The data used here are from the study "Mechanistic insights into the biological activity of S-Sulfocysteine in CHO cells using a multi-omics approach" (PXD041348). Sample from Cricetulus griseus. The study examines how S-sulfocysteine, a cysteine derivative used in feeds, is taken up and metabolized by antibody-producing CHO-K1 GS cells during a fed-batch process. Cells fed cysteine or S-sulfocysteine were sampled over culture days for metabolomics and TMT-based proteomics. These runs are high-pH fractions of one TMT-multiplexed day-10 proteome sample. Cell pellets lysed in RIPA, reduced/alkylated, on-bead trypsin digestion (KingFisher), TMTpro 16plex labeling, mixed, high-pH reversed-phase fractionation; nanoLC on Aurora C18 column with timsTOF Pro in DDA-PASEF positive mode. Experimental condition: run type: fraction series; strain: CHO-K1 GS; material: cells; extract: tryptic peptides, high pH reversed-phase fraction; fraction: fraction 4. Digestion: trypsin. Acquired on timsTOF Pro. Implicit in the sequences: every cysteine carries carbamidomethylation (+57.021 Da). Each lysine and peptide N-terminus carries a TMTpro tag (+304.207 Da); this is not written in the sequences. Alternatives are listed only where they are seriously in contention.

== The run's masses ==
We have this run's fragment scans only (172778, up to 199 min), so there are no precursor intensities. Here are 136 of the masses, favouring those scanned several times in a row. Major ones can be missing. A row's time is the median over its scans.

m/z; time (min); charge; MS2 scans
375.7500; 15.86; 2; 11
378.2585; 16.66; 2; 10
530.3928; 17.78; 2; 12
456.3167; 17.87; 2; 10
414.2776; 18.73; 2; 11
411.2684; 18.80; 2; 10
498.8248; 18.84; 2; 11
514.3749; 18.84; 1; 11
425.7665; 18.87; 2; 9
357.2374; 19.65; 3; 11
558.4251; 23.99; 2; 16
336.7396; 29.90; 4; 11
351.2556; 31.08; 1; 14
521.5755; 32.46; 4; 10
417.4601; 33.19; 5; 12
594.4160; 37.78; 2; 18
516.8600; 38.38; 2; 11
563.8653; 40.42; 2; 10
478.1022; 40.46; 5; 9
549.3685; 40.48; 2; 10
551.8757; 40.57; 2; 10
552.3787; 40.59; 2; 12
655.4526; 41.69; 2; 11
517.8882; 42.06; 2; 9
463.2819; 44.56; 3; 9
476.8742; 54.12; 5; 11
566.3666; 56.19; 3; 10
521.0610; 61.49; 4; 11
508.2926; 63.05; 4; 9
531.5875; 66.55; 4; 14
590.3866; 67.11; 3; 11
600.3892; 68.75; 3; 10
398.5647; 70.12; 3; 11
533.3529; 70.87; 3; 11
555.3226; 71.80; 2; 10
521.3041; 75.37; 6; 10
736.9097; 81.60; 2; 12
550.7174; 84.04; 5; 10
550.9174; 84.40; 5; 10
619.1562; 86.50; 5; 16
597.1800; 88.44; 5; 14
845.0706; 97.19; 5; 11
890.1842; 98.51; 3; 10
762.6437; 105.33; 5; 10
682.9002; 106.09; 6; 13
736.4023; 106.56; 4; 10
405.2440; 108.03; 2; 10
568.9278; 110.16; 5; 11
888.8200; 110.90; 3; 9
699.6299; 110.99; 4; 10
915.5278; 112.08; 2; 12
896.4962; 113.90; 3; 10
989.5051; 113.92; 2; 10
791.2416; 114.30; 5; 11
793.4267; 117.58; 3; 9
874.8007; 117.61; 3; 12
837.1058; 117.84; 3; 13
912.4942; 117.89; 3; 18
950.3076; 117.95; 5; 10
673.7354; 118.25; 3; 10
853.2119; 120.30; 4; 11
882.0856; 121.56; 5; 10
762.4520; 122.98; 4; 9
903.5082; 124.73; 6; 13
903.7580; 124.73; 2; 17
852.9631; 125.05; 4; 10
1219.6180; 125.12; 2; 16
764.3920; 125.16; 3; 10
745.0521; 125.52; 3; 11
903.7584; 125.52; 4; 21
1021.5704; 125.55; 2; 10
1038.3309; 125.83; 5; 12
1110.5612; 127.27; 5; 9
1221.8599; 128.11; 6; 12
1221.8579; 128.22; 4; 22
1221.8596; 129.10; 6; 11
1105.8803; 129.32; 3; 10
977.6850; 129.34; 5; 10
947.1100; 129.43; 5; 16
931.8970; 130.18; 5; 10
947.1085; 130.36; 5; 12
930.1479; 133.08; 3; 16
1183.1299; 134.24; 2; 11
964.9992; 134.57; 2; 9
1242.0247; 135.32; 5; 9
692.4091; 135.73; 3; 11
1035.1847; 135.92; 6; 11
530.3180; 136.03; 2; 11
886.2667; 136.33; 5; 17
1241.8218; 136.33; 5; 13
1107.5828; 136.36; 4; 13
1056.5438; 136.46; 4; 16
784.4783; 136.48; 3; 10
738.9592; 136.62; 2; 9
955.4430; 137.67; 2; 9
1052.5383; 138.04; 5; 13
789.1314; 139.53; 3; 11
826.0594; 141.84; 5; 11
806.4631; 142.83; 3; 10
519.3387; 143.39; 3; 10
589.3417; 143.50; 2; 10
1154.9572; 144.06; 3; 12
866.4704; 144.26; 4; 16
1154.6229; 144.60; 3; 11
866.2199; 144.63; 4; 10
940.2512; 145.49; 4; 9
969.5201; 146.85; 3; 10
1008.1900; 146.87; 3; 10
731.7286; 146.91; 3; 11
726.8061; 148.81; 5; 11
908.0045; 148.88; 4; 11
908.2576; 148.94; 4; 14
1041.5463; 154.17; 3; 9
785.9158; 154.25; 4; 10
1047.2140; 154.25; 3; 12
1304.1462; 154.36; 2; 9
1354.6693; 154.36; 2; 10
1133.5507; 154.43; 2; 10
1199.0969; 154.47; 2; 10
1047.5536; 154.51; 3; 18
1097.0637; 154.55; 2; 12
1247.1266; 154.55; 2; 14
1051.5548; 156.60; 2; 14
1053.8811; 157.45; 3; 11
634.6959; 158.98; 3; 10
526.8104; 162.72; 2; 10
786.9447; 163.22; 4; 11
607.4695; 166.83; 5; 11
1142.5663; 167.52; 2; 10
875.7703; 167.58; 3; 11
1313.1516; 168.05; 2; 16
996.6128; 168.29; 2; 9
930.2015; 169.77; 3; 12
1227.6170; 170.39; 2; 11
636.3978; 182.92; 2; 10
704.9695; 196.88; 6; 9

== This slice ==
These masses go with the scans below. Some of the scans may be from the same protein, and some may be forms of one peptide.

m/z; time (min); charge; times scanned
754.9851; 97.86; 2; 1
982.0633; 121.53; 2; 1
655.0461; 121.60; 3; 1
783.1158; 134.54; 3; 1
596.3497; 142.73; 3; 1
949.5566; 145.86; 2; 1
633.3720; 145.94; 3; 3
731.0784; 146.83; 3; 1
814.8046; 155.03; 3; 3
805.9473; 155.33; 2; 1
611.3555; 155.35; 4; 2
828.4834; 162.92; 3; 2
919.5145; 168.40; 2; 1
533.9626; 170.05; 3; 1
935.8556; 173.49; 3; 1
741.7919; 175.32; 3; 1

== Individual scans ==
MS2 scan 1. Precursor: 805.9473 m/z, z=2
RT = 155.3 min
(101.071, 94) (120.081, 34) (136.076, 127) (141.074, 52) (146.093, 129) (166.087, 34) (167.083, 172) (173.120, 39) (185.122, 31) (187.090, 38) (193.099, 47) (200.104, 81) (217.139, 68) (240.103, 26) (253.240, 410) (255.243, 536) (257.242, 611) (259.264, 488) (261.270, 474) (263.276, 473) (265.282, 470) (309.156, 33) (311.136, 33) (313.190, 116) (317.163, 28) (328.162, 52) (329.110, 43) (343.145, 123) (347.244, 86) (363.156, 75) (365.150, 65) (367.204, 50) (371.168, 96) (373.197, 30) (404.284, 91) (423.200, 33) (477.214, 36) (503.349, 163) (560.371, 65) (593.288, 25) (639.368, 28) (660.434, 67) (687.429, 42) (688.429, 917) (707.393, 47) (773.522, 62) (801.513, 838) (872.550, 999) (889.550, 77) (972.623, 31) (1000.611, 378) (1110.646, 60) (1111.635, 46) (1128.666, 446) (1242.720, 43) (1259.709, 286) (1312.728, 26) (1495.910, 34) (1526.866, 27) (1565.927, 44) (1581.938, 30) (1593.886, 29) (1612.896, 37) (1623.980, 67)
Assignments: 404.284 b1 +V | 503.349 b2 +V | 560.371 b3 +G | 688.429 b4 +Q | 801.513 b5 +L | 872.550 b6 +A | 1000.611 b7 +Q | 1128.666 b8 +Q | 1259.709 b9 +M | 1110.646 b8-H2O | 1111.635 b8-NH3 | 660.434 a4 | 773.522 a5 | 200.104 internal AQ | 328.162 internal AQQ | 101.071 immonium Q | 136.076 immonium Y
Putative peptide: VVGQLAQQMIGY - almost certain
Protein: Succinate--CoA ligase [GDP-forming] subunit beta, mitochondrial (SUCLG2, A0A061I209)

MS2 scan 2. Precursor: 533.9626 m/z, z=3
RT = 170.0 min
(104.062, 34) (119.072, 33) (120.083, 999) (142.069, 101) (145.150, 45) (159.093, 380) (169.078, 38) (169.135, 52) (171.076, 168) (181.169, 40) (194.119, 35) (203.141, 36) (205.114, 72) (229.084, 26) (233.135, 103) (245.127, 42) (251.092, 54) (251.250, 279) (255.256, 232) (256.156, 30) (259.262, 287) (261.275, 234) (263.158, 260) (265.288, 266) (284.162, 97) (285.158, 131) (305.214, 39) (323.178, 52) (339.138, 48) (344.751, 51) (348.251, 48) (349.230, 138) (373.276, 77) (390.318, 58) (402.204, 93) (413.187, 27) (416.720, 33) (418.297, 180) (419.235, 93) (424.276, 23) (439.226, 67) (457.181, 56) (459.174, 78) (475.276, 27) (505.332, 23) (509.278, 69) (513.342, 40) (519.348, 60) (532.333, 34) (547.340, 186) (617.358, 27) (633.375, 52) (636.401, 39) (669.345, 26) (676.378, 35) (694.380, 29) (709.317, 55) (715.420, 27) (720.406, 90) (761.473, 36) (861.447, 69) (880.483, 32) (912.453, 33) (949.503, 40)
Assignments: 419.235 y3 +FPR | 532.333 y4 +L | 633.375 y5 +T | 720.406 y6 +S | 418.297 b1 +L | 547.340 b2 +E | 880.483 b4 +WF | 715.420 b3-H2O | 949.503 b5-H2O | 519.348 a2 | 120.083 immonium F | 159.093 immonium W | 305.214 intact tag
Putative peptide: LEWFSTLFPR - almost certain
Protein: Pre-mRNA-splicing factor 38B (Prpf38b, A0A061INW6)

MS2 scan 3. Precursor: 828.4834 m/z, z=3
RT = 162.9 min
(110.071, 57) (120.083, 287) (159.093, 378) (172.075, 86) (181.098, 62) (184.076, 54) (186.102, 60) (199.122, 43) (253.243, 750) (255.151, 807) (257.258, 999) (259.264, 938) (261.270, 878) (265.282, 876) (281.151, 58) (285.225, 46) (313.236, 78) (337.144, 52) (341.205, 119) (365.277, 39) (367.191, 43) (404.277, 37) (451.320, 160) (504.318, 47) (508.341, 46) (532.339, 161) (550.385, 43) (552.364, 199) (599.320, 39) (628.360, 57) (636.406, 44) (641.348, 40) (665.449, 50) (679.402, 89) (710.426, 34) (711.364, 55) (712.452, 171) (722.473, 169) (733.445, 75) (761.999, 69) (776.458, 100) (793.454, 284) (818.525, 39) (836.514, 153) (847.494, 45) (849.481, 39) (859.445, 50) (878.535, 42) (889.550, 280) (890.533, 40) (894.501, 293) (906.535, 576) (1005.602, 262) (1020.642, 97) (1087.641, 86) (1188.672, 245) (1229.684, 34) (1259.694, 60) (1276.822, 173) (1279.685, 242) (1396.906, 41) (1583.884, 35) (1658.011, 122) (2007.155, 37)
Assignments: 451.320 y1 +K | 552.364 y2 +T | 665.449 y3 +I | 722.473 y4 +G | 836.514 y5 +N | 1020.642 y7 +IA | 532.339 b2 +NI | 679.402 b3 +F | 793.454 b5 +GG | 906.535 b6 +I | 1005.602 b7 +V | 1279.685 b9 +NC | 889.550 y6-H2O | 890.533 y6-NH3 | 894.501 y15-NH3++ | 878.535 a6 | 120.083 immonium F
Putative peptide: NIFGGIVNCAIIANGITK - almost certain
Protein: Succinate--CoA ligase [GDP-forming] subunit beta, mitochondrial (SUCLG2, A0A061I209)

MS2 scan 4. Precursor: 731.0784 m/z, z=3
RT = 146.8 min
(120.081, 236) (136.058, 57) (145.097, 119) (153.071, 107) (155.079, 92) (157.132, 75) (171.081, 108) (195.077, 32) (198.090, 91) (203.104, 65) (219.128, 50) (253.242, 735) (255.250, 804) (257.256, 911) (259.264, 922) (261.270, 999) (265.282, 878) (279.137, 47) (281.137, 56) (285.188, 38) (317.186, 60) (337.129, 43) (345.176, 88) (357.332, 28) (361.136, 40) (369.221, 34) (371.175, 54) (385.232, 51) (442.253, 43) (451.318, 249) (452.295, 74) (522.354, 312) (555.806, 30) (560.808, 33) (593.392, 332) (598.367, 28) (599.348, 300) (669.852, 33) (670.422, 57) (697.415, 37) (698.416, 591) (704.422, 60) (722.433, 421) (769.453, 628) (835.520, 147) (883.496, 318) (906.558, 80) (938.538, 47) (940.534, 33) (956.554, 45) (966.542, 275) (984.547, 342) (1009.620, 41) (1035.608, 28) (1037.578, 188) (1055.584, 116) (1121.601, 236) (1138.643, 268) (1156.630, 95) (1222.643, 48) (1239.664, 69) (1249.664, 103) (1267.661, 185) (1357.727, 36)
Assignments: 451.318 y1 +K | 522.354 y2 +A | 593.392 y3 +A | 722.433 y4 +E | 835.520 y5 +L | 906.558 y6 +A | 1035.608 y7 +E | 599.348 b2 +FF | 698.416 b3 +V | 769.453 b4 +A | 883.496 b5 +N | 984.547 b6 +T | 1055.584 b7 +A | 1156.630 b8 +T | 704.422 y4-H2O | 966.542 b6-H2O | 1037.578 b7-H2O | 1267.661 b9-H2O | 670.422 a3 | 956.554 a6 | 120.081 immonium F
Putative peptide: FFVANTATEALEAAK - almost certain
Protein: Succinate--CoA ligase [GDP-forming] subunit beta, mitochondrial (SUCLG2, A0A061I209)

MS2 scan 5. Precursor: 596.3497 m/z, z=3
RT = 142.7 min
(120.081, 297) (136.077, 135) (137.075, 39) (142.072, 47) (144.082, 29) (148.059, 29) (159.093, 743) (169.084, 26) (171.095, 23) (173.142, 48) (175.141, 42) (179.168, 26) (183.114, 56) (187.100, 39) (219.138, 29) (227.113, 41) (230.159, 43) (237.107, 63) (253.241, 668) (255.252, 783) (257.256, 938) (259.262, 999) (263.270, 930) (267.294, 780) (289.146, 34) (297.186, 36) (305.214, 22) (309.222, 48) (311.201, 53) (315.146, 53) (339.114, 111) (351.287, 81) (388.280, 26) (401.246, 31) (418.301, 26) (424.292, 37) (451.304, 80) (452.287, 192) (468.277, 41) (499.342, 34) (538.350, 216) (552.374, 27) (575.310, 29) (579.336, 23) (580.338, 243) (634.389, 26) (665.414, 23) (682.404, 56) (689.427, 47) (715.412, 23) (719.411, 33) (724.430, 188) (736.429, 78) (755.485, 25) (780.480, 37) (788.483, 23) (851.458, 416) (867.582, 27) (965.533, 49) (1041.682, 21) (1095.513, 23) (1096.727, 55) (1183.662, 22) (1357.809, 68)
Assignments: 538.350 y2 +SK | 724.430 y3 +W | 452.287 b1 +F | 580.338 b2 +Q | 736.429 b4 +VG | 851.458 b5 +D | 719.411 b4-NH3 | 424.292 a1 | 120.081 immonium F | 159.093 immonium W | 305.214 intact tag
Putative peptide: FQVGDLVWSK - almost certain
Protein: Histone-lysine N-methyltransferase NSD3 (Nsd3, A0A8C2MMB9)

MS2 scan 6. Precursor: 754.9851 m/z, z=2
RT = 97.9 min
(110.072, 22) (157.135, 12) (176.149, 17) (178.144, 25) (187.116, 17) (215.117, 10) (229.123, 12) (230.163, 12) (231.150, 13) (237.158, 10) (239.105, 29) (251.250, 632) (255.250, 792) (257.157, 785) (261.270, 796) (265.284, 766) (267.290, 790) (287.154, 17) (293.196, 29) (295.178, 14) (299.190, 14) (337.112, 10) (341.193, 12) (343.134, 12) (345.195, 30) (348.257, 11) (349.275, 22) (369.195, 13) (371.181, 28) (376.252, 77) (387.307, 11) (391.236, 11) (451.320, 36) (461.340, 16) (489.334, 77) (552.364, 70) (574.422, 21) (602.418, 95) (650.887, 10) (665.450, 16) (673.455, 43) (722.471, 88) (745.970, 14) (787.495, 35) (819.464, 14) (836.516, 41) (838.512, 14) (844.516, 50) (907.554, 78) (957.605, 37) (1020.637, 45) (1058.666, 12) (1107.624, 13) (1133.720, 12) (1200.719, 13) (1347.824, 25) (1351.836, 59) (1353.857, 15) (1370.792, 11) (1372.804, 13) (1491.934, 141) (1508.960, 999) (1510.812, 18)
Relative to scan 3, the neutral mass is about 974.47 Da lighter. Recurring here: that scan's y1, y2, y3, y4, y5 and y7.
Assignments: 451.320 y1 +K | 552.364 y2 +T | 665.450 y3 +I | 722.471 y4 +G | 836.516 y5 +N | 907.554 y6 +A | 1020.637 y7 +I | 1133.720 y8 +I | 376.252 b1 +A | 489.334 b2 +I | 602.418 b3 +I | 673.455 b4 +A | 787.495 b5 +N | 844.516 b6 +G | 957.605 b7 +I | 348.257 a1 | 461.340 a2 | 574.422 a3 | 1508.960 prec
Putative peptide: AIIANGITK - highly likely
Protein: Succinate--CoA ligase [GDP-forming] subunit beta, mitochondrial (SUCLG2, A0A061I209)

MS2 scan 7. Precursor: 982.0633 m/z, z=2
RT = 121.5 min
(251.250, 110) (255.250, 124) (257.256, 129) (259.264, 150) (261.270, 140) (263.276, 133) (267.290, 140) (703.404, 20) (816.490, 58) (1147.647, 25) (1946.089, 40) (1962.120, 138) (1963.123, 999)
Assignments: 1147.647 y7 | 703.404 b4 | 816.490 b5 +L | 1963.123 prec
Putative peptide: QGNVLPLWGNEK - about even
Protein: Pre-mRNA-splicing factor 38B (Prpf38b, A0A061INW6), if the peptide is right

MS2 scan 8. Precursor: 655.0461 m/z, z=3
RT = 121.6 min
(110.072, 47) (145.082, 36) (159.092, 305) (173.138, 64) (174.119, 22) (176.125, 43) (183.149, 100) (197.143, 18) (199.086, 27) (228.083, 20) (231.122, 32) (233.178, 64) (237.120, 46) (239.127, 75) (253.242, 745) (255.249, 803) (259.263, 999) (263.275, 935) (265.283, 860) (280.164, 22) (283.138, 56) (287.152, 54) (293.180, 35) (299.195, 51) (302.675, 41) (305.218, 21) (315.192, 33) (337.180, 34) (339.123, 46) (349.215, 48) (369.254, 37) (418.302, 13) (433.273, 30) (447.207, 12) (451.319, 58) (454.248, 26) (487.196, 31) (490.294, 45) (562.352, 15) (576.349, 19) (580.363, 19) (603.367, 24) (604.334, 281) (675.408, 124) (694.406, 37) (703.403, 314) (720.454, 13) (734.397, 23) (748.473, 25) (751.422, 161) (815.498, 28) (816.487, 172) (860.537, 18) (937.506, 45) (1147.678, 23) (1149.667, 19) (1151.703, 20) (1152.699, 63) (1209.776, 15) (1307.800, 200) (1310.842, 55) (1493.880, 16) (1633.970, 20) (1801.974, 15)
Assignments: 451.319 y1 +K | 580.363 y2 +E | 694.406 y3 +N | 751.422 y4 +G | 937.506 y5 +W | 433.273 b1 +Q | 490.294 b2 +G | 604.334 b3 +N | 703.403 b4 +V | 816.487 b5 +L | 562.352 y2-H2O | 734.397 y4-NH3 | 576.349 a3 | 675.408 a4 | 159.092 immonium W
Putative peptide: QGNVLPLWGNEK - almost certain
Protein: Pre-mRNA-splicing factor 38B (Prpf38b, A0A061INW6)

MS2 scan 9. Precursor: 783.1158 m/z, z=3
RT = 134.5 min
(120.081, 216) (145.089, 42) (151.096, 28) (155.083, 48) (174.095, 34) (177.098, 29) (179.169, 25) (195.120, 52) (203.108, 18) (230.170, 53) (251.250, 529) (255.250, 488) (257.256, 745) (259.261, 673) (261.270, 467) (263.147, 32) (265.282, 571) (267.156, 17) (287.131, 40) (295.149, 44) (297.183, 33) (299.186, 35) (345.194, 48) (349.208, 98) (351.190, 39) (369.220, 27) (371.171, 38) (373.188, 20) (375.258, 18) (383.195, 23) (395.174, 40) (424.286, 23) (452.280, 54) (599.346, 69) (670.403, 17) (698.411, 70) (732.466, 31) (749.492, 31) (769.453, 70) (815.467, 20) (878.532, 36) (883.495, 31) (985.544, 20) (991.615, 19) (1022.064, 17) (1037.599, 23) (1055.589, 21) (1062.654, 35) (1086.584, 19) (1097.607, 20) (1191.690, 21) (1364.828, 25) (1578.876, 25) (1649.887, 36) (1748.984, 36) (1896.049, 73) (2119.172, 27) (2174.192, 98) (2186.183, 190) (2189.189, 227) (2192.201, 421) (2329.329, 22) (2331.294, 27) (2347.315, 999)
Compared with scan 4, this peptide measures about 156.11 Da heavier. The peaks in common include scan 4's b2, b3, b4, b5 and b7. Shifted by that mass: scan 4's y3 to 749.492 (y4 here), y4 to 878.532 (y5 here), y5 to 991.615 (y6 here), y6 to 1062.654 (y7 here).
Assignments: 749.492 y4 | 375.258 y4++ | 878.532 y5 +E | 991.615 y6 +L | 1062.654 y7 +A | 1191.690 y8 +E | 1578.876 y12 | 1649.887 y13 +A | 1748.984 y14 +V | 1896.049 y15 +F | 452.280 b1 +F | 599.346 b2 +F | 698.411 b3 +V | 769.453 b4 +A | 883.495 b5 +N | 1055.589 b7 +TA | 732.466 y4-NH3 | 424.286 a1 | 2347.315 prec | 120.081 immonium F
Putative peptide: FFVANTATEALEAAKR - highly likely
Protein: Succinate--CoA ligase [GDP-forming] subunit beta, mitochondrial (SUCLG2, A0A061I209)

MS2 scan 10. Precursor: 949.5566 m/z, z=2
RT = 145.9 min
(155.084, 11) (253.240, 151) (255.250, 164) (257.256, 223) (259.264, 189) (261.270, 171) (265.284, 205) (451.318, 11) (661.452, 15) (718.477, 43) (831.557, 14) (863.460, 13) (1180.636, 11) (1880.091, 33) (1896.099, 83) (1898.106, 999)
Assignments: 451.318 y1 +K | 661.452 y3 +PL | 718.477 y4 +G | 831.557 y5 +L | 863.460 b5 | 1180.636 b8 +GFL | 1898.106 prec
Putative peptide: MAENLGFLGPLK - highly likely
Protein: Succinate--CoA ligase [GDP-forming] subunit beta, mitochondrial (SUCLG2, A0A061I209)

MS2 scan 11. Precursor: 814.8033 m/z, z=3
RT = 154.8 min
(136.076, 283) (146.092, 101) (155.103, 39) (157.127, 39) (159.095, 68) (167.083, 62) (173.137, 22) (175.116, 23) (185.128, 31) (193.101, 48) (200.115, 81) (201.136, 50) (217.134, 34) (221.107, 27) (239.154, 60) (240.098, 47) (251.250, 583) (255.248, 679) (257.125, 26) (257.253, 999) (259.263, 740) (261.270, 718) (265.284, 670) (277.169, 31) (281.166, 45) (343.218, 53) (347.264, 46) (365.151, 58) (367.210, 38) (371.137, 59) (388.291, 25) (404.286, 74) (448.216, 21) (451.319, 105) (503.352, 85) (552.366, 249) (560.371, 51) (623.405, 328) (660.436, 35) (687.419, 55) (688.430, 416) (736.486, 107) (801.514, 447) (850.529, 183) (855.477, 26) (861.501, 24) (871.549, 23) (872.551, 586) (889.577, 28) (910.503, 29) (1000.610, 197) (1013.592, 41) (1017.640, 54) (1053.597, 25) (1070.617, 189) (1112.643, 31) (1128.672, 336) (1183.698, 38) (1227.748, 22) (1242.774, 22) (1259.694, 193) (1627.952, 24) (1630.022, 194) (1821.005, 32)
Against scan 1, this peptide measures about 831.51 Da heavier. Shared peaks include scan 1's b1, b2, b3, b4, b5, b6, b7 and b8.
Assignments: 451.319 y1 +K | 552.366 y2 +T | 623.405 y3 +A | 736.486 y4 +L | 850.529 y5 +N | 1013.592 y6 +Y | 1070.617 y7 +G | 1183.698 y8 +I | 404.286 b1 +V | 503.352 b2 +V | 560.371 b3 +G | 688.430 b4 +Q | 801.514 b5 +L | 872.551 b6 +A | 1000.610 b7 +Q | 1128.672 b8 +Q | 1053.597 y7-NH3 | 660.436 a4 | 448.216 internal IGYN | 136.076 immonium Y
Putative peptide: VVGQLAQQMIGYNLATK - almost certain
Protein: Succinate--CoA ligase [GDP-forming] subunit beta, mitochondrial (SUCLG2, A0A061I209)

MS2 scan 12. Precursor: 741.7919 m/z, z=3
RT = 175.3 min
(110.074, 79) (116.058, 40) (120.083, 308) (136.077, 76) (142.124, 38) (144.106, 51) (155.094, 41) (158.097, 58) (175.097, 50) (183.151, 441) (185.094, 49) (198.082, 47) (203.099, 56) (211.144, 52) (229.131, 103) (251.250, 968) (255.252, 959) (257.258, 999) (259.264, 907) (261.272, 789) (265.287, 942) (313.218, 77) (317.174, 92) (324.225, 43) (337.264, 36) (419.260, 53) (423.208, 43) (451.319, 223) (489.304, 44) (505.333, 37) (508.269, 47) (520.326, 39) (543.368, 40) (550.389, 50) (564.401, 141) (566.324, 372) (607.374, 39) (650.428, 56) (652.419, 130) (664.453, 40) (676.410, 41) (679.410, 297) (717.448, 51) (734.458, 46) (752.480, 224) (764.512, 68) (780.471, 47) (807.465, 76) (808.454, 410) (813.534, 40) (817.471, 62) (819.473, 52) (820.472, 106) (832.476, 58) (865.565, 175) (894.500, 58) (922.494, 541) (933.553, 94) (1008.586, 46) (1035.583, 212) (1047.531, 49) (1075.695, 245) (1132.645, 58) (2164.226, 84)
Assignments: 451.319 y1 +K | 564.401 y2 +L | 752.480 y4 +TS | 865.565 y5 +I | 1075.695 y7 +PI | 419.260 b1 +N | 566.324 b2 +F | 679.410 b3 +I | 808.454 b4 +E | 922.494 b5 +N | 1035.583 b6 +I | 894.500 a5 | 324.225 internal IIP | 120.083 immonium F
Putative peptide: NFIENIIPIITSLK - almost certain
Protein: Condensin-2 complex subunit D3 (Ncapd3, A0A9J7FXK2)

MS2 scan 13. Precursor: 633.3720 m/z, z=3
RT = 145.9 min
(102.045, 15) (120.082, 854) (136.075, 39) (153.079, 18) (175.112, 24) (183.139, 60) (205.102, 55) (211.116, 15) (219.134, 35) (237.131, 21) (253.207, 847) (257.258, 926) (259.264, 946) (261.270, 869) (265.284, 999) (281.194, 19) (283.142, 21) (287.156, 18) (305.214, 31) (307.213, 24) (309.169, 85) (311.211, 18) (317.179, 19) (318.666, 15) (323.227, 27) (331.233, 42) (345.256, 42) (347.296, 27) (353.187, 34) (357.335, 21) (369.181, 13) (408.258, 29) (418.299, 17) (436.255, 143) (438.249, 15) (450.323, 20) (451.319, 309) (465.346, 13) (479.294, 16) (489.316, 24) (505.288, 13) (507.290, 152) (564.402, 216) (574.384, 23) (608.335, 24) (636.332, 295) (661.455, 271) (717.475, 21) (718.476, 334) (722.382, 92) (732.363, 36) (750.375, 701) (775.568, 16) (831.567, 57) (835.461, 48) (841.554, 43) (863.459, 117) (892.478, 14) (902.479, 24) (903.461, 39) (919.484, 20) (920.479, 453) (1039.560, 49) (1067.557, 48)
The same neutral mass as scan 10, in a different charge state and at about the same time. Recurring here: that scan's b5, y1, y3, y4 and y5.
Assignments: 451.319 y1 +K | 564.402 y2 +L | 661.455 y3 +P | 331.233 y3++ | 718.476 y4 +G | 831.567 y5 +L | 436.255 b1 +M | 507.290 b2 +A | 636.332 b3 +E | 750.375 b4 +N | 863.459 b5 +L | 920.479 b6 +G | 1067.557 b7 +F | 732.363 b4-H2O | 903.461 b6-NH3 | 408.258 a1 | 479.294 a2 | 608.335 a3 | 722.382 a4 | 835.461 a5 | 1039.560 a7 | 120.082 immonium F | 305.214 intact tag
Putative peptide: MAENLGFLGPLK - almost certain
Protein: Succinate--CoA ligase [GDP-forming] subunit beta, mitochondrial (SUCLG2, A0A061I209)

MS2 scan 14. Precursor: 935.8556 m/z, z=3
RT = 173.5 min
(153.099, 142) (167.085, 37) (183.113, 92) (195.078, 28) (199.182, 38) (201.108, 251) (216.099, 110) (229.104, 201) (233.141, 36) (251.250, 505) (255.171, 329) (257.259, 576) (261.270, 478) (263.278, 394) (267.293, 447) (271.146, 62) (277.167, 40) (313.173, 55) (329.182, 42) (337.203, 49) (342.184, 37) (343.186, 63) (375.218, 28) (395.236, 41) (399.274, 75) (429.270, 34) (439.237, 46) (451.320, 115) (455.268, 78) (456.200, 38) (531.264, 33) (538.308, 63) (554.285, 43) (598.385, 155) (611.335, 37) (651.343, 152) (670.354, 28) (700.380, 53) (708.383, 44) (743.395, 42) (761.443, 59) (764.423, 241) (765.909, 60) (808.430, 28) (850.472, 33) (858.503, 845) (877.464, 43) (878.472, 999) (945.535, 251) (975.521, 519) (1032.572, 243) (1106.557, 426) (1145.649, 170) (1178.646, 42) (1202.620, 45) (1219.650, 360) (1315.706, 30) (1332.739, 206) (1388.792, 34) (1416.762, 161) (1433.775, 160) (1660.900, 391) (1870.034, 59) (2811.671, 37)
Assignments: 451.320 y1 +K | 598.385 y2 +F | 761.443 y3 +Y | 858.503 y4 +P | 945.535 y5 +S | 1032.572 y6 +S | 1145.649 y7 +L | 651.343 b3 +TMN | 764.423 b4 +L | 878.472 b5 +N | 975.521 b6 +P | 1106.557 b7 +M | 1219.650 b8 +I | 1332.739 b9 +L | 1433.775 b10 +T | 1660.900 b12 +NI | 1202.620 b8-NH3 | 1315.706 b9-NH3 | 1416.762 b10-NH3 | 850.472 a5 | 216.099 internal TN | 329.182 internal LTN | 342.184 internal PMI | 455.268 internal PMIL | 670.354 internal PMILTN
Putative peptide: TMNLNPMILTNILSSPYFK - almost certain
Protein: Pre-mRNA-splicing factor 38B (Prpf38b, A0A061INW6)

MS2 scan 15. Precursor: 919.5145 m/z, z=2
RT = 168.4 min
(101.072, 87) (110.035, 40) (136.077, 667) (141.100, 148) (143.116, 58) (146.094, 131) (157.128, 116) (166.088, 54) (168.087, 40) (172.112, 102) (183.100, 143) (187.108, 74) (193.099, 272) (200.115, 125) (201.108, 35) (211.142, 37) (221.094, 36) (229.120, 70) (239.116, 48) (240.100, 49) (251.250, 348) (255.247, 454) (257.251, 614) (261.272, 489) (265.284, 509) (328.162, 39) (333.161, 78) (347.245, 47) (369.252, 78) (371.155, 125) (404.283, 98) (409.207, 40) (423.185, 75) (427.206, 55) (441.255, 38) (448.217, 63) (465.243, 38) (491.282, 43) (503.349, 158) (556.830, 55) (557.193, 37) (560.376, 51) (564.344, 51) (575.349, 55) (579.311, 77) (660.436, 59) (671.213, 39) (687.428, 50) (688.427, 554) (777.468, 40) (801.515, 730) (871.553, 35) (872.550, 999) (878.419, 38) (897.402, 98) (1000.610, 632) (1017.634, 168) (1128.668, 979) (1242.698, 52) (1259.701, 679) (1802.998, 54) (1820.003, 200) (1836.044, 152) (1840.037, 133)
Compared with scan 1, this peptide measures about 227.13 Da heavier. Shared peaks include that scan's b2, b3, b4, b5, b6, b7, b8 and b9.
Assignments: 409.207 y3 +YNL | 579.311 y5 +IG | 404.283 b1 +V | 503.349 b2 +V | 560.376 b3 +G | 688.427 b4 +Q | 801.515 b5 +L | 872.550 b6 +A | 1000.610 b7 +Q | 1128.668 b8 +Q | 1259.701 b9 +M | 229.120 y2-NH3 | 448.217 y4-H2O | 660.436 a4 | 328.162 internal AQQ | 101.072 immonium Q | 136.077 immonium Y
Putative peptide: VVGQLAQQMIGYNL - almost certain
Protein: Succinate--CoA ligase [GDP-forming] subunit beta, mitochondrial (SUCLG2, A0A061I209)

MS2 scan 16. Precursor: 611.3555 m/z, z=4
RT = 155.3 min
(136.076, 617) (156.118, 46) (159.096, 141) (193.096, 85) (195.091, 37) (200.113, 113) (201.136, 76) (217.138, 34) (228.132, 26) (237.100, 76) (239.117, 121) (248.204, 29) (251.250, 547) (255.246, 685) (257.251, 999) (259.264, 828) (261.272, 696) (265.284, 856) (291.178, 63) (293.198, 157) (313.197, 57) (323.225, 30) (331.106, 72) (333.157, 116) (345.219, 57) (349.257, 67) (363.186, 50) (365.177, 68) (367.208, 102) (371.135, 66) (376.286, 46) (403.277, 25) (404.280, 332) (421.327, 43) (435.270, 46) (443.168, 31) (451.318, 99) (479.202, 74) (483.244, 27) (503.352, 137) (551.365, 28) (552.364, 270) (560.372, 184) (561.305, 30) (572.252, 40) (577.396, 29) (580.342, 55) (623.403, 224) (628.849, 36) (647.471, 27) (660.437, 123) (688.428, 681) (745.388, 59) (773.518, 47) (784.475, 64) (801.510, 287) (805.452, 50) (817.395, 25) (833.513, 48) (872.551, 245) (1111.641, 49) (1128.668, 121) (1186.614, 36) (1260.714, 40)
The same neutral mass as scan 11, in a different charge state and at about the same time. Shared peaks include scan 11's b3, b4, b5, b6, b8, y1, y2 and y3.
Assignments: 451.318 y1 +K | 552.364 y2 +T | 623.403 y3 +A | 404.280 b1 +V | 503.352 b2 +V | 560.372 b3 +G | 688.428 b4 +Q | 801.510 b5 +L | 872.551 b6 +A | 1128.668 b8 +QQ | 833.513 y5-NH3 | 784.475 b5-NH3 | 1111.641 b8-NH3 | 376.286 a1 | 660.437 a4 | 773.518 a5 | 136.076 immonium Y
Putative peptide: VVGQLAQQMIGYNLATK - almost certain
Protein: Succinate--CoA ligase [GDP-forming] subunit beta, mitochondrial (SUCLG2, A0A061I209)

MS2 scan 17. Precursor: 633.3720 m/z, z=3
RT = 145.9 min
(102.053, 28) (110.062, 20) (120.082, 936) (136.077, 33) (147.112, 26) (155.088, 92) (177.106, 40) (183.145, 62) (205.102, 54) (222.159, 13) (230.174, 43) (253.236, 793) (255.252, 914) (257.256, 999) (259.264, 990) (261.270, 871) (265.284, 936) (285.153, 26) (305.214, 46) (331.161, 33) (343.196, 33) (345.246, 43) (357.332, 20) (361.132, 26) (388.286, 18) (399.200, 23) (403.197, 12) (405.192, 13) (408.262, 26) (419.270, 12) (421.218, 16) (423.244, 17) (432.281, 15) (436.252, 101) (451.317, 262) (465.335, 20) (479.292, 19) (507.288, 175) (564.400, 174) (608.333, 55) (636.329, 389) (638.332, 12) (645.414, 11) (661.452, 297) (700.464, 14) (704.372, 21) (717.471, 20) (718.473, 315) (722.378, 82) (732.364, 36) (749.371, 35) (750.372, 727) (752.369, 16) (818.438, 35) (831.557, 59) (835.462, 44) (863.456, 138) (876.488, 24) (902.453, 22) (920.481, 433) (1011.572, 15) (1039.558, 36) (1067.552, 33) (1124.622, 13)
Same precursor as scan 13 and at about the same time. Shared peaks include that scan's b5, b6, b7, y1, y2, y3, y4 and y5.
Assignments: 451.317 y1 +K | 564.400 y2 +L | 661.452 y3 +P | 718.473 y4 +G | 831.557 y5 +L | 436.252 b1 +M | 507.288 b2 +A | 636.329 b3 +E | 750.372 b4 +N | 863.456 b5 +L | 920.481 b6 +G | 1067.552 b7 +F | 700.464 y4-H2O | 732.364 b4-H2O | 479.292 a2 | 608.333 a3 | 722.378 a4 | 835.462 a5 | 285.153 internal NLG | 102.053 immonium E | 120.082 immonium F | 305.214 intact tag
Putative peptide: MAENLGFLGPLK - almost certain
Protein: Succinate--CoA ligase [GDP-forming] subunit beta, mitochondrial (SUCLG2, A0A061I209)

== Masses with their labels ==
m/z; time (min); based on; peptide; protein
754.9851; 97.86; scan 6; AIIANGITK; SUCLG2
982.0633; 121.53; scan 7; QGNVLPLWGNEK (uncertain); Prpf38b, if the peptide is right
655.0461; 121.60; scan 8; QGNVLPLWGNEK; Prpf38b
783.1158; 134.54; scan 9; FFVANTATEALEAAKR; SUCLG2
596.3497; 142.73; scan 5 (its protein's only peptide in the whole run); FQVGDLVWSK; Nsd3 (rests on one peptide)
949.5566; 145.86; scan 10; MAENLGFLGPLK; SUCLG2
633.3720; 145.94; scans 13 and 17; MAENLGFLGPLK; SUCLG2
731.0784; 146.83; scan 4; FFVANTATEALEAAK; SUCLG2
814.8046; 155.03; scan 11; VVGQLAQQMIGYNLATK; SUCLG2
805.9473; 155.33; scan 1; VVGQLAQQMIGY; SUCLG2
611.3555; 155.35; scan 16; VVGQLAQQMIGYNLATK; SUCLG2
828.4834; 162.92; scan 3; NIFGGIVNCAIIANGITK; SUCLG2
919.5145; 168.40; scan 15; VVGQLAQQMIGYNL; SUCLG2
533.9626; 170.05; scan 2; LEWFSTLFPR; Prpf38b
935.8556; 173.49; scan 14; TMNLNPMILTNILSSPYFK; Prpf38b
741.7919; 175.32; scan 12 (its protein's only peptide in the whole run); NFIENIIPIITSLK; Ncapd3 (rests on one peptide)

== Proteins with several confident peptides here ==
- Scans 1, 3, 4, 6, 9, 10, 11, 13, 15, 16 and 17: 8 peptides of Succinate--CoA ligase [GDP-forming] subunit beta, mitochondrial (SUCLG2, A0A061I209). These scans cover residues 106-121, 159-175, 254-265 and 408-425 of its 479 residues.
- Scans 2, 8 and 14: 3 peptides of Pre-mRNA-splicing factor 38B (Prpf38b, A0A061INW6). These scans cover residues 46-76 and 214-223 of its 547 residues. Scan 7 may belong here too.